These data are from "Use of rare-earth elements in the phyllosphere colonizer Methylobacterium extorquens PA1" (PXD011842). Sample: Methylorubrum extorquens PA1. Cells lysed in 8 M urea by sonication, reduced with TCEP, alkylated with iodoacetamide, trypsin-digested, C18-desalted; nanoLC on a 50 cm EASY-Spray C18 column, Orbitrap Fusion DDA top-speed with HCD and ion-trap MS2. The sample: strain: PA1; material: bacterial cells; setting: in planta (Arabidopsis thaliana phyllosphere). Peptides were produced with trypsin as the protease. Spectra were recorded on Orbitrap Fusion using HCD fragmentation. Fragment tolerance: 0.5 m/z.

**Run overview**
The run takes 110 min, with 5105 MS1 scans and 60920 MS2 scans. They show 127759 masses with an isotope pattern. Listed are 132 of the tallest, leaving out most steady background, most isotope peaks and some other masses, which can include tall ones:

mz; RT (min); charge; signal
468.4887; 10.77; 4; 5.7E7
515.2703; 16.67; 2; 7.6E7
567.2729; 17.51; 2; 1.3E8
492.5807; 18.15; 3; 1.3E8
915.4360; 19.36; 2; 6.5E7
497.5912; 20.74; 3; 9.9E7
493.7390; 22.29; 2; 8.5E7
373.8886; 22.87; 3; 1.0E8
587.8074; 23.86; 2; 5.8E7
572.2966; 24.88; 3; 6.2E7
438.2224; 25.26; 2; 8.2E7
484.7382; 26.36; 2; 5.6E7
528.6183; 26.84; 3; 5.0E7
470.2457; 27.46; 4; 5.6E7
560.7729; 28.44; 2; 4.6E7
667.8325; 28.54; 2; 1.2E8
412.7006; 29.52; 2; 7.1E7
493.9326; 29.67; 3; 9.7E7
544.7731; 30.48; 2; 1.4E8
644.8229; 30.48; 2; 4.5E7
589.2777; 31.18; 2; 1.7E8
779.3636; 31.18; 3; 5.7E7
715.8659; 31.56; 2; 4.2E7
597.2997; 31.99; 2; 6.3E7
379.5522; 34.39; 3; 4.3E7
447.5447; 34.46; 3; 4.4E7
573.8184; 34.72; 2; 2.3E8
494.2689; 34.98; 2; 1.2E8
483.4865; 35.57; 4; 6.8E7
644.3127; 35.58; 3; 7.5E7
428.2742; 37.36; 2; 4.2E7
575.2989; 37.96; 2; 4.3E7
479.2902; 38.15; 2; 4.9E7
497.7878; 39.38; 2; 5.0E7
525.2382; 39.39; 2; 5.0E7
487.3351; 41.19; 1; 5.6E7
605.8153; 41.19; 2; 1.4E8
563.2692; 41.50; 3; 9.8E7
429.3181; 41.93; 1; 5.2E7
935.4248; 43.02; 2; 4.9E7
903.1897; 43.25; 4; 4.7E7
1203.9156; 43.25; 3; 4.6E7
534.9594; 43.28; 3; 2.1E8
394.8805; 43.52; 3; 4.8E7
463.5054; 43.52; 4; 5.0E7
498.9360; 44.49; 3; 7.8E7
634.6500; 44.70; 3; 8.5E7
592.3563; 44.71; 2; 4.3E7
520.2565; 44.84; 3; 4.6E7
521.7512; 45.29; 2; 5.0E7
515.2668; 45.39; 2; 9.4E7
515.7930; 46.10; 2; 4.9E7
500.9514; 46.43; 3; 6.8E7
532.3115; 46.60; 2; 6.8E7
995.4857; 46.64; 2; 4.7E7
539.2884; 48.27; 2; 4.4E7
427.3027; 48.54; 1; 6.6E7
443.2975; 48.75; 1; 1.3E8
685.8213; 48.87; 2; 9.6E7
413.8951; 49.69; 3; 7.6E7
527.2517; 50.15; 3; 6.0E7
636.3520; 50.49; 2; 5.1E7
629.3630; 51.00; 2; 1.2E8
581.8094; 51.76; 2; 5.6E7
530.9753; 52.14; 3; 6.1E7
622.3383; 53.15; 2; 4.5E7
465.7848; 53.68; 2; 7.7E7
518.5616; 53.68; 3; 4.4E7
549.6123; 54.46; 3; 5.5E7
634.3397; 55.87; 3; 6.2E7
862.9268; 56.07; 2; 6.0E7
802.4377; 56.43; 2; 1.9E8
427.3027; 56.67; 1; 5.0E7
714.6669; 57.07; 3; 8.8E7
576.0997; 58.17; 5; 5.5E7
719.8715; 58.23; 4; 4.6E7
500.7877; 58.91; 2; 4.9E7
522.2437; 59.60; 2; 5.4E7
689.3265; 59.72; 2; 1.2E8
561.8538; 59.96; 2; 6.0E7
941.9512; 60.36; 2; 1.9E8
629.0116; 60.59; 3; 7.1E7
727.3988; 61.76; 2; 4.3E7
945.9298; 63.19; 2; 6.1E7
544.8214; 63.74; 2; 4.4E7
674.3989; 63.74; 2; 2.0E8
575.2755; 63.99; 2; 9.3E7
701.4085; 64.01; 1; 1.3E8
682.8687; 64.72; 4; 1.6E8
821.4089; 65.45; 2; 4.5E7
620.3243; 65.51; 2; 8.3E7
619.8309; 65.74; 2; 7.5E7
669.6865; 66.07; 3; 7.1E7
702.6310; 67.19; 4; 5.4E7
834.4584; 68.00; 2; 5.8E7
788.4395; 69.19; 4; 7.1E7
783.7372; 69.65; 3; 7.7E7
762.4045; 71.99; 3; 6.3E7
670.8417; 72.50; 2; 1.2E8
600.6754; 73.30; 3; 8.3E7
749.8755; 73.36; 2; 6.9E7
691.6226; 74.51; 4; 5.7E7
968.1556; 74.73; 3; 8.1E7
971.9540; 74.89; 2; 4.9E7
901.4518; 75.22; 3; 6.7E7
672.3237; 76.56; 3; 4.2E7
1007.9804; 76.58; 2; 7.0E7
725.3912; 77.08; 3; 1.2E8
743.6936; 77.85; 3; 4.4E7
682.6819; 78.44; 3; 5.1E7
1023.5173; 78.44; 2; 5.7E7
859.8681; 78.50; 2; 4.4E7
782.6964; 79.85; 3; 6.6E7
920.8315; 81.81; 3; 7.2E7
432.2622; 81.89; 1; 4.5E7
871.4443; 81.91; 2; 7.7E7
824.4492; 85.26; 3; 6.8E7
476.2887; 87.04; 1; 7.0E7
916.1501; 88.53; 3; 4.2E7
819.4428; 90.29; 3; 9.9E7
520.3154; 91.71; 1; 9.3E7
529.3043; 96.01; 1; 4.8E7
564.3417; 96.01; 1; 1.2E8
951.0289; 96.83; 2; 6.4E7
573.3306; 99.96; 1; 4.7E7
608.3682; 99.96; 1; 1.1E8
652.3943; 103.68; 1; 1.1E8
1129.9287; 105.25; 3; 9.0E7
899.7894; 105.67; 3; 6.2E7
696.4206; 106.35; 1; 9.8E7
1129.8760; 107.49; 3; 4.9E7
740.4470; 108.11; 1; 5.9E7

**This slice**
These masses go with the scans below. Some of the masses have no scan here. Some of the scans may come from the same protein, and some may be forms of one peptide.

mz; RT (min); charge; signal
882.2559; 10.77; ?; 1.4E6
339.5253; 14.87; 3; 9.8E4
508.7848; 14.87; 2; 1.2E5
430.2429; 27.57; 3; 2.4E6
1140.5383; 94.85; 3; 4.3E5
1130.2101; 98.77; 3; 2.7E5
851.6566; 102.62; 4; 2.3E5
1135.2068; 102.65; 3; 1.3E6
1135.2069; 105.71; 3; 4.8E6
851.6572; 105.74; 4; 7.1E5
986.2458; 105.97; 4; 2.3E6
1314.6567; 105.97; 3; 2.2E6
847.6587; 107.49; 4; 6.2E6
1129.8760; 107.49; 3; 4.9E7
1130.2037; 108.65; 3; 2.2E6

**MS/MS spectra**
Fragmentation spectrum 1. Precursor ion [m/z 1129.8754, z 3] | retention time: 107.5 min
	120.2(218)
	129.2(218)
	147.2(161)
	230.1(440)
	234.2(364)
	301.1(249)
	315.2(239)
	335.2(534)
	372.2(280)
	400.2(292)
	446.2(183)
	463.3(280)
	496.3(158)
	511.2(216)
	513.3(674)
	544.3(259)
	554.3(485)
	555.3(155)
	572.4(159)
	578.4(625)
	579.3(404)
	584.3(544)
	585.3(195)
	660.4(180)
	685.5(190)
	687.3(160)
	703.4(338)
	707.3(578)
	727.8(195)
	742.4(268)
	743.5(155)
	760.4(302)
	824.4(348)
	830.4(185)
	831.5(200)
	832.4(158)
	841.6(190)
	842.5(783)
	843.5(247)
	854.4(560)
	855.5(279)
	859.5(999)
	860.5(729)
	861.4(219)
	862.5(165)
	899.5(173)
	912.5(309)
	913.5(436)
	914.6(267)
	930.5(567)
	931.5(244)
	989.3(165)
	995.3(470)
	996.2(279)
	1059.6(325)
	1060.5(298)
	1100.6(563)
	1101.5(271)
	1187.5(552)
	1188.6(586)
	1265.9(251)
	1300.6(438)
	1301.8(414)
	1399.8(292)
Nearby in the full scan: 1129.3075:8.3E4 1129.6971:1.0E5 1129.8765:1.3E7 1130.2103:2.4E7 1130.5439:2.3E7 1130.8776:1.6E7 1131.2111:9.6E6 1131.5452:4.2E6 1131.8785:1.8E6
Sequence: TGVNSLMGVAPTAQDFVTQAVISDMFEDQTSK - 0.99
Peaks accounted for: 120.2 immonium F, 129.2 y1-H2O, 147.2 y1, 230.1 a3, 234.2 y2, 335.2 y3, 372.2 b4, 446.2 y4-NH3, 463.3 y4, 544.3 a6, 554.3 b6-H2O, 572.4 b6, 578.4 y5, 703.4 b7, 707.3 y6, 742.4 b8-H2O, 743.5 b8-H2O iso1, 760.4 b8, 831.5 a9, 842.5 b9-NH3, 843.5 b9-NH3 iso1, 854.4 y7, 855.5 y7 iso1, 859.5 b9, 930.5 b10, 931.5 b10 iso1, 995.3 b20^2, 1100.6 y9, 1101.5 y9 iso1, 1187.5 y10, 1300.6 y11, 1301.8 y11 iso1, 1399.8 y12 or y26-H2O^2

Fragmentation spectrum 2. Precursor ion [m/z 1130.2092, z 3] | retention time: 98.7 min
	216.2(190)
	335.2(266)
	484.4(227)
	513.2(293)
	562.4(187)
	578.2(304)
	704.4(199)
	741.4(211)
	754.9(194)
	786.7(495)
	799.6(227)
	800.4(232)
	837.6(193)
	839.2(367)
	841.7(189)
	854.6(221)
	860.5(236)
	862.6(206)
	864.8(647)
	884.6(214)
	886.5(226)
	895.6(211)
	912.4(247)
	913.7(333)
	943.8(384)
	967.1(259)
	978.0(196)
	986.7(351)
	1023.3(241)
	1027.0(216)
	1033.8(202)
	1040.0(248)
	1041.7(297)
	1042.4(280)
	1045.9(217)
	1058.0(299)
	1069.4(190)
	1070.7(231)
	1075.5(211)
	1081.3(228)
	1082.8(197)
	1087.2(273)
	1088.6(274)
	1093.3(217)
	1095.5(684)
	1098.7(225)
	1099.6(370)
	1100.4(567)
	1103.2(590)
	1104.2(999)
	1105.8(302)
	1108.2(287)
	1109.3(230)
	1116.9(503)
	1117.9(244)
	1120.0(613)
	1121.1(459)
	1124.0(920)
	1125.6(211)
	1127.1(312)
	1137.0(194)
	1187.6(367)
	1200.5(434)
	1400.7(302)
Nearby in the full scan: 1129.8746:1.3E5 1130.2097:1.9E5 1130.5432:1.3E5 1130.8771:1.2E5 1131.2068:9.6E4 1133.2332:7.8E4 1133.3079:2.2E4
Sequence: TGVNSLMGVAPTAQDFVTQAVISDMFEDQTSK isolated at M+1 - 0.60; or another sequence or form - 0.40
Peaks accounted for: 216.2 y2-H2O, 335.2 y3, 578.2 y5, 886.5 b18-H2O^2, 895.6 b18^2, 912.4 b10-H2O, 1095.5 y19^2, 1100.4 y9, 1124.0 precursor-H2O^3, 1187.6 y10

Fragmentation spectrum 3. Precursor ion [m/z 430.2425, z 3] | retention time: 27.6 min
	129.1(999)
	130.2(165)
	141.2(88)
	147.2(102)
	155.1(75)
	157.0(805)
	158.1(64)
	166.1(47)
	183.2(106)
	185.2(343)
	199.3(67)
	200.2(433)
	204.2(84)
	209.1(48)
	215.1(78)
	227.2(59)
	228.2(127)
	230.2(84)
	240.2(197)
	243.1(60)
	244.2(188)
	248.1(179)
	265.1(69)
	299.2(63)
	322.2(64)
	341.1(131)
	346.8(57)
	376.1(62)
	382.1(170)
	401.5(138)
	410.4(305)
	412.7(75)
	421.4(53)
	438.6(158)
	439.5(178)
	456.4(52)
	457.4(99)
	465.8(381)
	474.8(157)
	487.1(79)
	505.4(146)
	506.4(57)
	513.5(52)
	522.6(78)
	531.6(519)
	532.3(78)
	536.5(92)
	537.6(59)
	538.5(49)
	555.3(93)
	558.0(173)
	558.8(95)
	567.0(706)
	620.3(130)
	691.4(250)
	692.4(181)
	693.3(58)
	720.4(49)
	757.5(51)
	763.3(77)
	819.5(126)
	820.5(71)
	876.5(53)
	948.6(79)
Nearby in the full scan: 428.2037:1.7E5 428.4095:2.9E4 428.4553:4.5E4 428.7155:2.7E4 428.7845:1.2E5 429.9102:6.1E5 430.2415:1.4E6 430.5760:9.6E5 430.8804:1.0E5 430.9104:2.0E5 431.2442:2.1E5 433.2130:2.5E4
Sequence: [Carbamyl]-LALEKADEKTK - 0.85; or another sequence or form - 0.15
Peaks accounted for: 129.1 a1 or y1-H2O, 147.2 y1, 157.0 b1, 200.2 a2, 228.2 b2, 230.2 y2-H2O, 248.1 y2, 341.1 b3, 376.1 y3, 410.4 y7^2, 457.4 b8^2, 465.8 y8-H2O^2, 474.8 y8^2, 505.4 y4, 506.4 y4 iso1, 531.6 y9^2, 558.0 y10-H2O^2, 567.0 y10^2, 620.3 y5, 691.4 y6, 819.5 y7, 820.5 y7 iso1, 948.6 y8

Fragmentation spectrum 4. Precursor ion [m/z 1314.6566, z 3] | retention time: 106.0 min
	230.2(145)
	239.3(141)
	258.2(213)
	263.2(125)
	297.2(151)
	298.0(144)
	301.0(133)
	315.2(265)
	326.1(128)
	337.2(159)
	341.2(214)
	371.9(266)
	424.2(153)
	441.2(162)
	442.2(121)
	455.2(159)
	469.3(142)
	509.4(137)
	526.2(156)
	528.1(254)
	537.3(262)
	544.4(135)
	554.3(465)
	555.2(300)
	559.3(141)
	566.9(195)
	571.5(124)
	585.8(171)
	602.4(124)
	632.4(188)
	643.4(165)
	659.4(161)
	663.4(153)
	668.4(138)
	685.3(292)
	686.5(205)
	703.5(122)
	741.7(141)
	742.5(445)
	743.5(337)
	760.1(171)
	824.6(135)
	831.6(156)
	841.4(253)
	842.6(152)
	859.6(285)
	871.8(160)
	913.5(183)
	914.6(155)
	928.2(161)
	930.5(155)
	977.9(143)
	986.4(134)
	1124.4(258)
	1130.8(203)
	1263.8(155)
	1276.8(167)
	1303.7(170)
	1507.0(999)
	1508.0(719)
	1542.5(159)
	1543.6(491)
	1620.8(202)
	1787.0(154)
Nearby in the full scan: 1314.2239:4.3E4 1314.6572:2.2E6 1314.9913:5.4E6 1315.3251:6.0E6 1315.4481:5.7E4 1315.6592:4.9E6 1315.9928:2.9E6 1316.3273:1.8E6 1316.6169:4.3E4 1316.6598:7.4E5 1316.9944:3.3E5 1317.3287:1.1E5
Sequence: TGVNSLMGVAPTAQDFVTQAVISDMFEDQTSKLALEK - 0.90
Peaks accounted for: 230.2 a3 or b5^2, 258.2 b3 or y2-H2O, 441.2 b5-H2O, 509.4 y9^2, 554.3 b6-H2O, 566.9 y10^2, 685.3 b7-H2O, 760.1 b8, 841.4 b9-H2O, 930.5 b10, 1124.4 y31^3, 1507.0 y27^2, 1542.5 y28^2

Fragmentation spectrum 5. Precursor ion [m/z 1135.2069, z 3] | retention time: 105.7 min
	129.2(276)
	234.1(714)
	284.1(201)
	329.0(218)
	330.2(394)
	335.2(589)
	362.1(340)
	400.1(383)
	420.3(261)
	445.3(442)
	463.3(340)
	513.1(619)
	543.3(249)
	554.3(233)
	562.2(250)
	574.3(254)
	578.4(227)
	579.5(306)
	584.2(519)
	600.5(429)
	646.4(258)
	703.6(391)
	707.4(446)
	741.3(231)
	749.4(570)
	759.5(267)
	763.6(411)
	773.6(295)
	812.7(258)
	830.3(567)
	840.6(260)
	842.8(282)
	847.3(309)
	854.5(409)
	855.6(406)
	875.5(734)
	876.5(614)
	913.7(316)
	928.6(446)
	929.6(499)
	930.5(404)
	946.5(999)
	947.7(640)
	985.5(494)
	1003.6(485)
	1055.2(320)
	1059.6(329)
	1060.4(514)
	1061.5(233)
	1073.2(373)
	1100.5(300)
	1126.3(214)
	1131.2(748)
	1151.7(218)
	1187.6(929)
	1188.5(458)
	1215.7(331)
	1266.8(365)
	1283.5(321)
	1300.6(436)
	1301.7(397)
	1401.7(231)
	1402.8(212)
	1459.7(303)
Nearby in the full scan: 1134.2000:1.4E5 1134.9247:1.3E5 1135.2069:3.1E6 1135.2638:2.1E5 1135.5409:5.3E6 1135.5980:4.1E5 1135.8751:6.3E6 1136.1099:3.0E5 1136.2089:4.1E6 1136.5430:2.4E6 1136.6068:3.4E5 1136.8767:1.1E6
Compared with scan 1, the neutral mass is about 15.99 Da heavier. The peaks in common include that scan's y3, y4, y5, y6, y7, y9, y10 and y11. Moved by the same mass: that scan's b9 to 875.5, b10 to 946.5.
Sequence: TGVNSLM[Oxidation]GVAPTAQDFVTQAVISDMFEDQTSK - 0.90
Peaks accounted for: 129.2 y1-H2O, 234.1 y2, 335.2 y3, 463.3 y4, 554.3 b6-H2O, 578.4 y5, 707.4 y6, 854.5 y7, 875.5 b9, 946.5 b10, 947.7 b10 iso1, 985.5 y8, 1100.5 y9, 1187.6 y10, 1188.5 y10 iso1, 1215.7 b13, 1266.8 b25-H2O^2, 1300.6 y11, 1301.7 y11 iso1

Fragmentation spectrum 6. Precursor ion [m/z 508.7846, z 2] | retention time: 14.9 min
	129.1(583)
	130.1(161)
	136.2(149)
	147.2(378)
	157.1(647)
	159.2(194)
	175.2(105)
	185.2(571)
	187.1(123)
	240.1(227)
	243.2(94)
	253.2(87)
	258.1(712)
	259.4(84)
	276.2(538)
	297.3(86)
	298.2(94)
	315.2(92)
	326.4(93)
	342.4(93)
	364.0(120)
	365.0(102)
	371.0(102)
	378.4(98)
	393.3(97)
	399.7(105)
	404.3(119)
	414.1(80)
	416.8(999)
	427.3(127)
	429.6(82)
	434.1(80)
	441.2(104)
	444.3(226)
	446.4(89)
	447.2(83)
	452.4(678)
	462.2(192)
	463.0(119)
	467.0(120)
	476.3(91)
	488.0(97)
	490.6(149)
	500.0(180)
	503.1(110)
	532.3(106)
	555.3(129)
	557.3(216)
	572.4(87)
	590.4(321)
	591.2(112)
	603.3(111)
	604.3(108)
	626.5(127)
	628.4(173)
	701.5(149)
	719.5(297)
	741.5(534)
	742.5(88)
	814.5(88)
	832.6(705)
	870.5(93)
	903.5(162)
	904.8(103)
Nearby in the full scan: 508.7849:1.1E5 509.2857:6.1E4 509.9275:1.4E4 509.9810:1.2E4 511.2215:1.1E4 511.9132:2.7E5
Sequence: LALEKADEK - 0.99
Peaks accounted for: 129.1 y1-H2O, 147.2 y1, 157.1 a2, 185.2 b2, 276.2 y2, 298.2 b3, 416.8 y7^2, 427.3 b4, 444.3 y4-H2O, 452.4 y8^2, 462.2 y4, 500.0 precursor-H2O^2, 555.3 b5, 572.4 y5-H2O, 590.4 y5, 591.2 y5 iso1, 626.5 b6, 719.5 y6, 741.5 b7, 742.5 b7 iso1, 814.5 y7-H2O, 832.6 y7, 870.5 b8, 903.5 y8

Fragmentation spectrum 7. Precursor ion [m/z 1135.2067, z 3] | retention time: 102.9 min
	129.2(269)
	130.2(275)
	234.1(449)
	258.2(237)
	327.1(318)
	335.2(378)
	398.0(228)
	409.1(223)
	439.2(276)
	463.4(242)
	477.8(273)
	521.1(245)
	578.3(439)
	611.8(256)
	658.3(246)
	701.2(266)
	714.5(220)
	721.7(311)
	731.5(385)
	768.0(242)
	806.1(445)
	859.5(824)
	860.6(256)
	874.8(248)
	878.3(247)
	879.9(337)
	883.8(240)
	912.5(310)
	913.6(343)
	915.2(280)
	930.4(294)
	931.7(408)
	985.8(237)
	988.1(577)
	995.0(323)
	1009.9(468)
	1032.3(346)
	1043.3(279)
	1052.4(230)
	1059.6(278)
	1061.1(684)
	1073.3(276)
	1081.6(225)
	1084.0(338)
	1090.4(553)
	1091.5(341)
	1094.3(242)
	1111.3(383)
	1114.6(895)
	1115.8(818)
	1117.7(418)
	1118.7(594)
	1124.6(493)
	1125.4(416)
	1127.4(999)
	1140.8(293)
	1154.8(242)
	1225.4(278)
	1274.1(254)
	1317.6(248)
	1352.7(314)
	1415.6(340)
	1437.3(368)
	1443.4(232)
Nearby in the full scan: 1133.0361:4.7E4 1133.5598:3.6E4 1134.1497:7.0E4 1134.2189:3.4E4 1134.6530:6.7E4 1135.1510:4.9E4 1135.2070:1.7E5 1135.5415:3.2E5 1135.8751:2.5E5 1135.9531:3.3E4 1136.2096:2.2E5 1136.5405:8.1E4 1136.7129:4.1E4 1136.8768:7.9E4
The same precursor as scan 5, but 3 min earlier. A modification may sit on another residue here, which would move the fragments between the two sites. Shared peaks include that scan's y2, y3, y4 and y5.
Sequence: TGVNSLMGVAPTAQDFVTQAVISDM[Oxidation]FEDQTSK - 0.90
Peaks accounted for: 129.2 y1-H2O, 234.1 y2, 258.2 b3, 335.2 y3, 463.4 y4, 578.3 y5, 859.5 b9, 860.6 b9 iso1, 930.4 b10, 995.0 b20^2, 1415.6 y12

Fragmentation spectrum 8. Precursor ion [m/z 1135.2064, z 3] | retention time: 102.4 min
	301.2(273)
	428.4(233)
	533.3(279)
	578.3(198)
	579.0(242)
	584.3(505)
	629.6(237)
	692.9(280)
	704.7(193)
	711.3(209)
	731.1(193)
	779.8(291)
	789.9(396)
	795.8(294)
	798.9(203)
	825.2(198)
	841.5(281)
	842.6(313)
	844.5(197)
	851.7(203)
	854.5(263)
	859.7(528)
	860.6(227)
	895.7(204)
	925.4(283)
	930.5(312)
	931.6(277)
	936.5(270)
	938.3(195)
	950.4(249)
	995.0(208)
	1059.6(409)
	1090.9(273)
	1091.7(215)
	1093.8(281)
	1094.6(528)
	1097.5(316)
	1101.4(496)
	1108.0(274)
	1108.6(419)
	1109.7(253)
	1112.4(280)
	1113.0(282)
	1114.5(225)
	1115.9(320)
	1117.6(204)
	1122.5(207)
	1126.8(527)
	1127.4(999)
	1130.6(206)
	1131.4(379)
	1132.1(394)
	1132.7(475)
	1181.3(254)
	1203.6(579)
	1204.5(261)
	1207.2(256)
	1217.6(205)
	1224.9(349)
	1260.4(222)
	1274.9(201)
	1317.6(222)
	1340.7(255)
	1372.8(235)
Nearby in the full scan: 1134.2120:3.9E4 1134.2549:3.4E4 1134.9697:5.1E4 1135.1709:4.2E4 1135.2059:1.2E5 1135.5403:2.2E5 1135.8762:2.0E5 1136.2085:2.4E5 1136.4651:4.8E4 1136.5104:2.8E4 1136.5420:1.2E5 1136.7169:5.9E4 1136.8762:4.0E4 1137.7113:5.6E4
The same precursor as scan 7 and at about the same time. Recurring here: that scan's b9, b10, b20^2 and y5.
Sequence: TGVNSLMGVAPTAQDFVTQAVISDM[Oxidation]FEDQTSK - 0.60; or another sequence or form - 0.40
Peaks accounted for: 578.3 y5, 795.8 b16^2, 841.5 b9-H2O, 854.5 y7, 859.7 b9, 860.6 b9 iso1, 895.7 b18^2, 930.5 b10, 995.0 b20^2, 1101.4 b22^2, 1203.6 y10, 1204.5 y10 iso1

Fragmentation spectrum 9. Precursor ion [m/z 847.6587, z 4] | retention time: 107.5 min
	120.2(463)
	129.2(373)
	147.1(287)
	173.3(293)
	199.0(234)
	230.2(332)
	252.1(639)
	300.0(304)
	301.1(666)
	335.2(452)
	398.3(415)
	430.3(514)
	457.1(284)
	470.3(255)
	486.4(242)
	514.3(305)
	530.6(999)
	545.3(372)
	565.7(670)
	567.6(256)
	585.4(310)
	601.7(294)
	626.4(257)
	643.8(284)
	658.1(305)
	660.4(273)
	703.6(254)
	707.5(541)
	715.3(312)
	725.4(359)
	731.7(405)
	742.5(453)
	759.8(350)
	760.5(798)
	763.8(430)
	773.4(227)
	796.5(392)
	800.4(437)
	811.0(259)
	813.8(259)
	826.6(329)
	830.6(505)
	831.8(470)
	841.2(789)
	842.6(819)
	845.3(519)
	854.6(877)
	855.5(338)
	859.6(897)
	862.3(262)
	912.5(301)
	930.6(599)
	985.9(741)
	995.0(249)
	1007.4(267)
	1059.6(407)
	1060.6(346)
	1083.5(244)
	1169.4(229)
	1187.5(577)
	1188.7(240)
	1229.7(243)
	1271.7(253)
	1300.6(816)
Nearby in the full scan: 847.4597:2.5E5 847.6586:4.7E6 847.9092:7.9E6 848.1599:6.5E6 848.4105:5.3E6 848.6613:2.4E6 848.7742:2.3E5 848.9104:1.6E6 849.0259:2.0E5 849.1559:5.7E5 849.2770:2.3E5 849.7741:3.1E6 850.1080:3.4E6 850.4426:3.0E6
Same neutral mass as scan 1, in a different charge state and at about the same time. Recurring here: scan 1's b10, b20^2, y1, y3, y6, y7, y10 and y11.
Sequence: TGVNSLMGVAPTAQDFVTQAVISDMFEDQTSK - 0.90
Peaks accounted for: 120.2 immonium F, 129.2 y1-H2O, 147.1 y1, 230.2 a3, 335.2 y3, 703.6 b7, 707.5 y6, 760.5 b8, 845.3 b17^2, 854.6 y7, 855.5 y7 iso1, 859.6 b9, 930.6 b10, 995.0 b20^2, 1083.5 y9-NH3, 1187.5 y10, 1188.7 y10 iso1, 1229.7 y22^2, 1300.6 y11

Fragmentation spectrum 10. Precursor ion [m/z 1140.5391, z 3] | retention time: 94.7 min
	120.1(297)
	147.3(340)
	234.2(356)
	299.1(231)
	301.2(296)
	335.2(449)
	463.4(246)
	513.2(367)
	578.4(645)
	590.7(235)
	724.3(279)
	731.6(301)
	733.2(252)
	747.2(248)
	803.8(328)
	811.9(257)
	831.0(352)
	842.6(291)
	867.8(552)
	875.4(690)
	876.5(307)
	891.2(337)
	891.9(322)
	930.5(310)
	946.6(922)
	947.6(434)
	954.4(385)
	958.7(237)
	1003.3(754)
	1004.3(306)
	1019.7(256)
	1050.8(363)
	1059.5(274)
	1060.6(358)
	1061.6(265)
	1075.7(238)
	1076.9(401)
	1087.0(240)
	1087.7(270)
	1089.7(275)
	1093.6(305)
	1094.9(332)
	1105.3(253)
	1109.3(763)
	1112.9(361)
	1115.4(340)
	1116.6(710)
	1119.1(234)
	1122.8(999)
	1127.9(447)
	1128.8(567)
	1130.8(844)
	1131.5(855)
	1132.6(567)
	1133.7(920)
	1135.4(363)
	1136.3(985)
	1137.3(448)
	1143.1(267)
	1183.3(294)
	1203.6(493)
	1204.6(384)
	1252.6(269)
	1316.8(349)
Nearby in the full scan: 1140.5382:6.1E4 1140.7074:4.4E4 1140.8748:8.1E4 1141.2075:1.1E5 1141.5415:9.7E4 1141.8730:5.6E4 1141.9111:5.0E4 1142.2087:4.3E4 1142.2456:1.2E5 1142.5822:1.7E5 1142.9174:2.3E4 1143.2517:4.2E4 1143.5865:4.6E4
Against scan 5, this peptide measures about 16.00 Da heavier. The peaks in common include that scan's b9, b10, y2, y3, y4 and y5. Shifted by that mass: that scan's y9 to 1116.6, y10 to 1203.6, y11 to 1316.8.
Sequence: TGVNSLM[Oxidation]GVAPTAQDFVTQAVISDM[Oxidation]FEDQTSK - 0.90
Peaks accounted for: 120.1 immonium F, 147.3 y1, 234.2 y2, 335.2 y3, 463.4 y4, 578.4 y5, 803.8 b16^2, 875.4 b9, 876.5 b9 iso1, 946.6 b10, 947.6 b10 iso1, 958.7 b19-H2O^2, 1003.3 b20^2, 1109.3 b22^2, 1116.6 y9, 1203.6 y10, 1204.6 y10 iso1, 1316.8 y11

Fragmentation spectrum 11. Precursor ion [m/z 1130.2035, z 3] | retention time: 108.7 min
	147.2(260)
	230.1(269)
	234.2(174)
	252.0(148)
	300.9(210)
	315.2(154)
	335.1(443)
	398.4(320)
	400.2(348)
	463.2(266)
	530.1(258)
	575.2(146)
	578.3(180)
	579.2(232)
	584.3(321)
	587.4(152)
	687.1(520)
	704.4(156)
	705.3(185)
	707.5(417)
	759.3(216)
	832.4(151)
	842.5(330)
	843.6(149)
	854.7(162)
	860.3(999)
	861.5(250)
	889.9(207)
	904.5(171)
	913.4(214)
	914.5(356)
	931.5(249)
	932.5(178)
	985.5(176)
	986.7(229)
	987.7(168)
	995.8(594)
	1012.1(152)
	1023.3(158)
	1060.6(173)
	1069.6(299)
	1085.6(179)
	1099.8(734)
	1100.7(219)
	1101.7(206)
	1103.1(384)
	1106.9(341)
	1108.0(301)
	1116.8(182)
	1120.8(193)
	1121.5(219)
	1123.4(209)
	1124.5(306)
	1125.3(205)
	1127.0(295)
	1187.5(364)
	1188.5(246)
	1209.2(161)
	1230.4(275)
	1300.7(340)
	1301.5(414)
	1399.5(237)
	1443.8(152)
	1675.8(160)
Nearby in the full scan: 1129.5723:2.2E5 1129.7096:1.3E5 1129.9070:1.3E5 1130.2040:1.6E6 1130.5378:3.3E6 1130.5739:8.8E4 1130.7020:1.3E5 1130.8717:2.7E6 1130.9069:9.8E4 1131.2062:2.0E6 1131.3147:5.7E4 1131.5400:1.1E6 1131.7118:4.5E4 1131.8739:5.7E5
Against scan 9, the neutral mass is about 0.98 Da heavier. Shared peaks include scan 9's y1, y3, y6, y10 and y11.
Sequence: TGVN[Deamidated]SLMGVAPTAQDFVTQAVISDMFEDQTSK - 0.80; or another sequence or form - 0.20
Peaks accounted for: 147.2 y1, 230.1 a3, 234.2 y2, 335.1 y3, 463.2 y4, 578.3 y5, 704.4 b7, 707.5 y6, 832.4 a9, 842.5 b9-H2O, 843.6 b9-H2O iso1, 860.3 b9, 861.5 b9 iso1, 913.4 b10-H2O, 914.5 b10-NH3, 931.5 b10, 932.5 b10 iso1, 985.5 y8, 986.7 b20-H2O^2, 995.8 b20^2, 1121.5 y20-H2O^2, 1124.5 precursor-H2O^3, 1187.5 y10, 1188.5 y10 iso1, 1300.7 y11, 1399.5 y12, 1443.8 b15

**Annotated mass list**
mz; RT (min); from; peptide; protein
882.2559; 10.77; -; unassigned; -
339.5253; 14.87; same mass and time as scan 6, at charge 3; LALEKADEK; DUF305 domain-containing protein (A0A1S1P4R1)
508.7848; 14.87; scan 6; LALEKADEK; DUF305 domain-containing protein (A0A1S1P4R1)
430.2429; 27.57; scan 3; [Carbamyl]-LALEKADEKTK; DUF305 domain-containing protein (A0A1S1P4R1)
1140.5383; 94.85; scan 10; TGVNSLM[Oxidation]GVAPTAQDFVTQAVISDM[Oxidation]FEDQTSK; DUF305 domain-containing protein (A0A1S1P4R1)
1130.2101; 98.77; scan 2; TGVNSLMGVAPTAQDFVTQAVISDMFEDQTSK isolated at M+1 (uncertain); DUF305 domain-containing protein (A0A1S1P4R1), if the peptide is right
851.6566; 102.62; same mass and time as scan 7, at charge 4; TGVNSLMGVAPTAQDFVTQAVISDM[Oxidation]FEDQTSK; DUF305 domain-containing protein (A0A1S1P4R1)
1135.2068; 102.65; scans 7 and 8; TGVNSLMGVAPTAQDFVTQAVISDM[Oxidation]FEDQTSK; DUF305 domain-containing protein (A0A1S1P4R1)
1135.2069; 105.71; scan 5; TGVNSLM[Oxidation]GVAPTAQDFVTQAVISDMFEDQTSK; DUF305 domain-containing protein (A0A1S1P4R1)
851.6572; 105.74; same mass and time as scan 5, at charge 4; TGVNSLM[Oxidation]GVAPTAQDFVTQAVISDMFEDQTSK; DUF305 domain-containing protein (A0A1S1P4R1)
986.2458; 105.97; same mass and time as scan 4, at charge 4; TGVNSLMGVAPTAQDFVTQAVISDMFEDQTSKLALEK; DUF305 domain-containing protein (A0A1S1P4R1)
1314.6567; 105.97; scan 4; TGVNSLMGVAPTAQDFVTQAVISDMFEDQTSKLALEK; DUF305 domain-containing protein (A0A1S1P4R1)
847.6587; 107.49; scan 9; TGVNSLMGVAPTAQDFVTQAVISDMFEDQTSK; DUF305 domain-containing protein (A0A1S1P4R1)
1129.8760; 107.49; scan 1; TGVNSLMGVAPTAQDFVTQAVISDMFEDQTSK; DUF305 domain-containing protein (A0A1S1P4R1)
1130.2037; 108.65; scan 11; TGVN[Deamidated]SLMGVAPTAQDFVTQAVISDMFEDQTSK (uncertain); DUF305 domain-containing protein (A0A1S1P4R1), if the peptide is right

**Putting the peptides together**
- Scans 1, 3, 4, 5, 6, 7, 9 and 10: 4 peptides of DUF305 domain-containing protein (BK022_13360, A0A1S1P4R1, Methylorubrum extorquens). These scans cover residues 30-72 of its 181 residues. Scans 2, 8 and 11 may belong here too.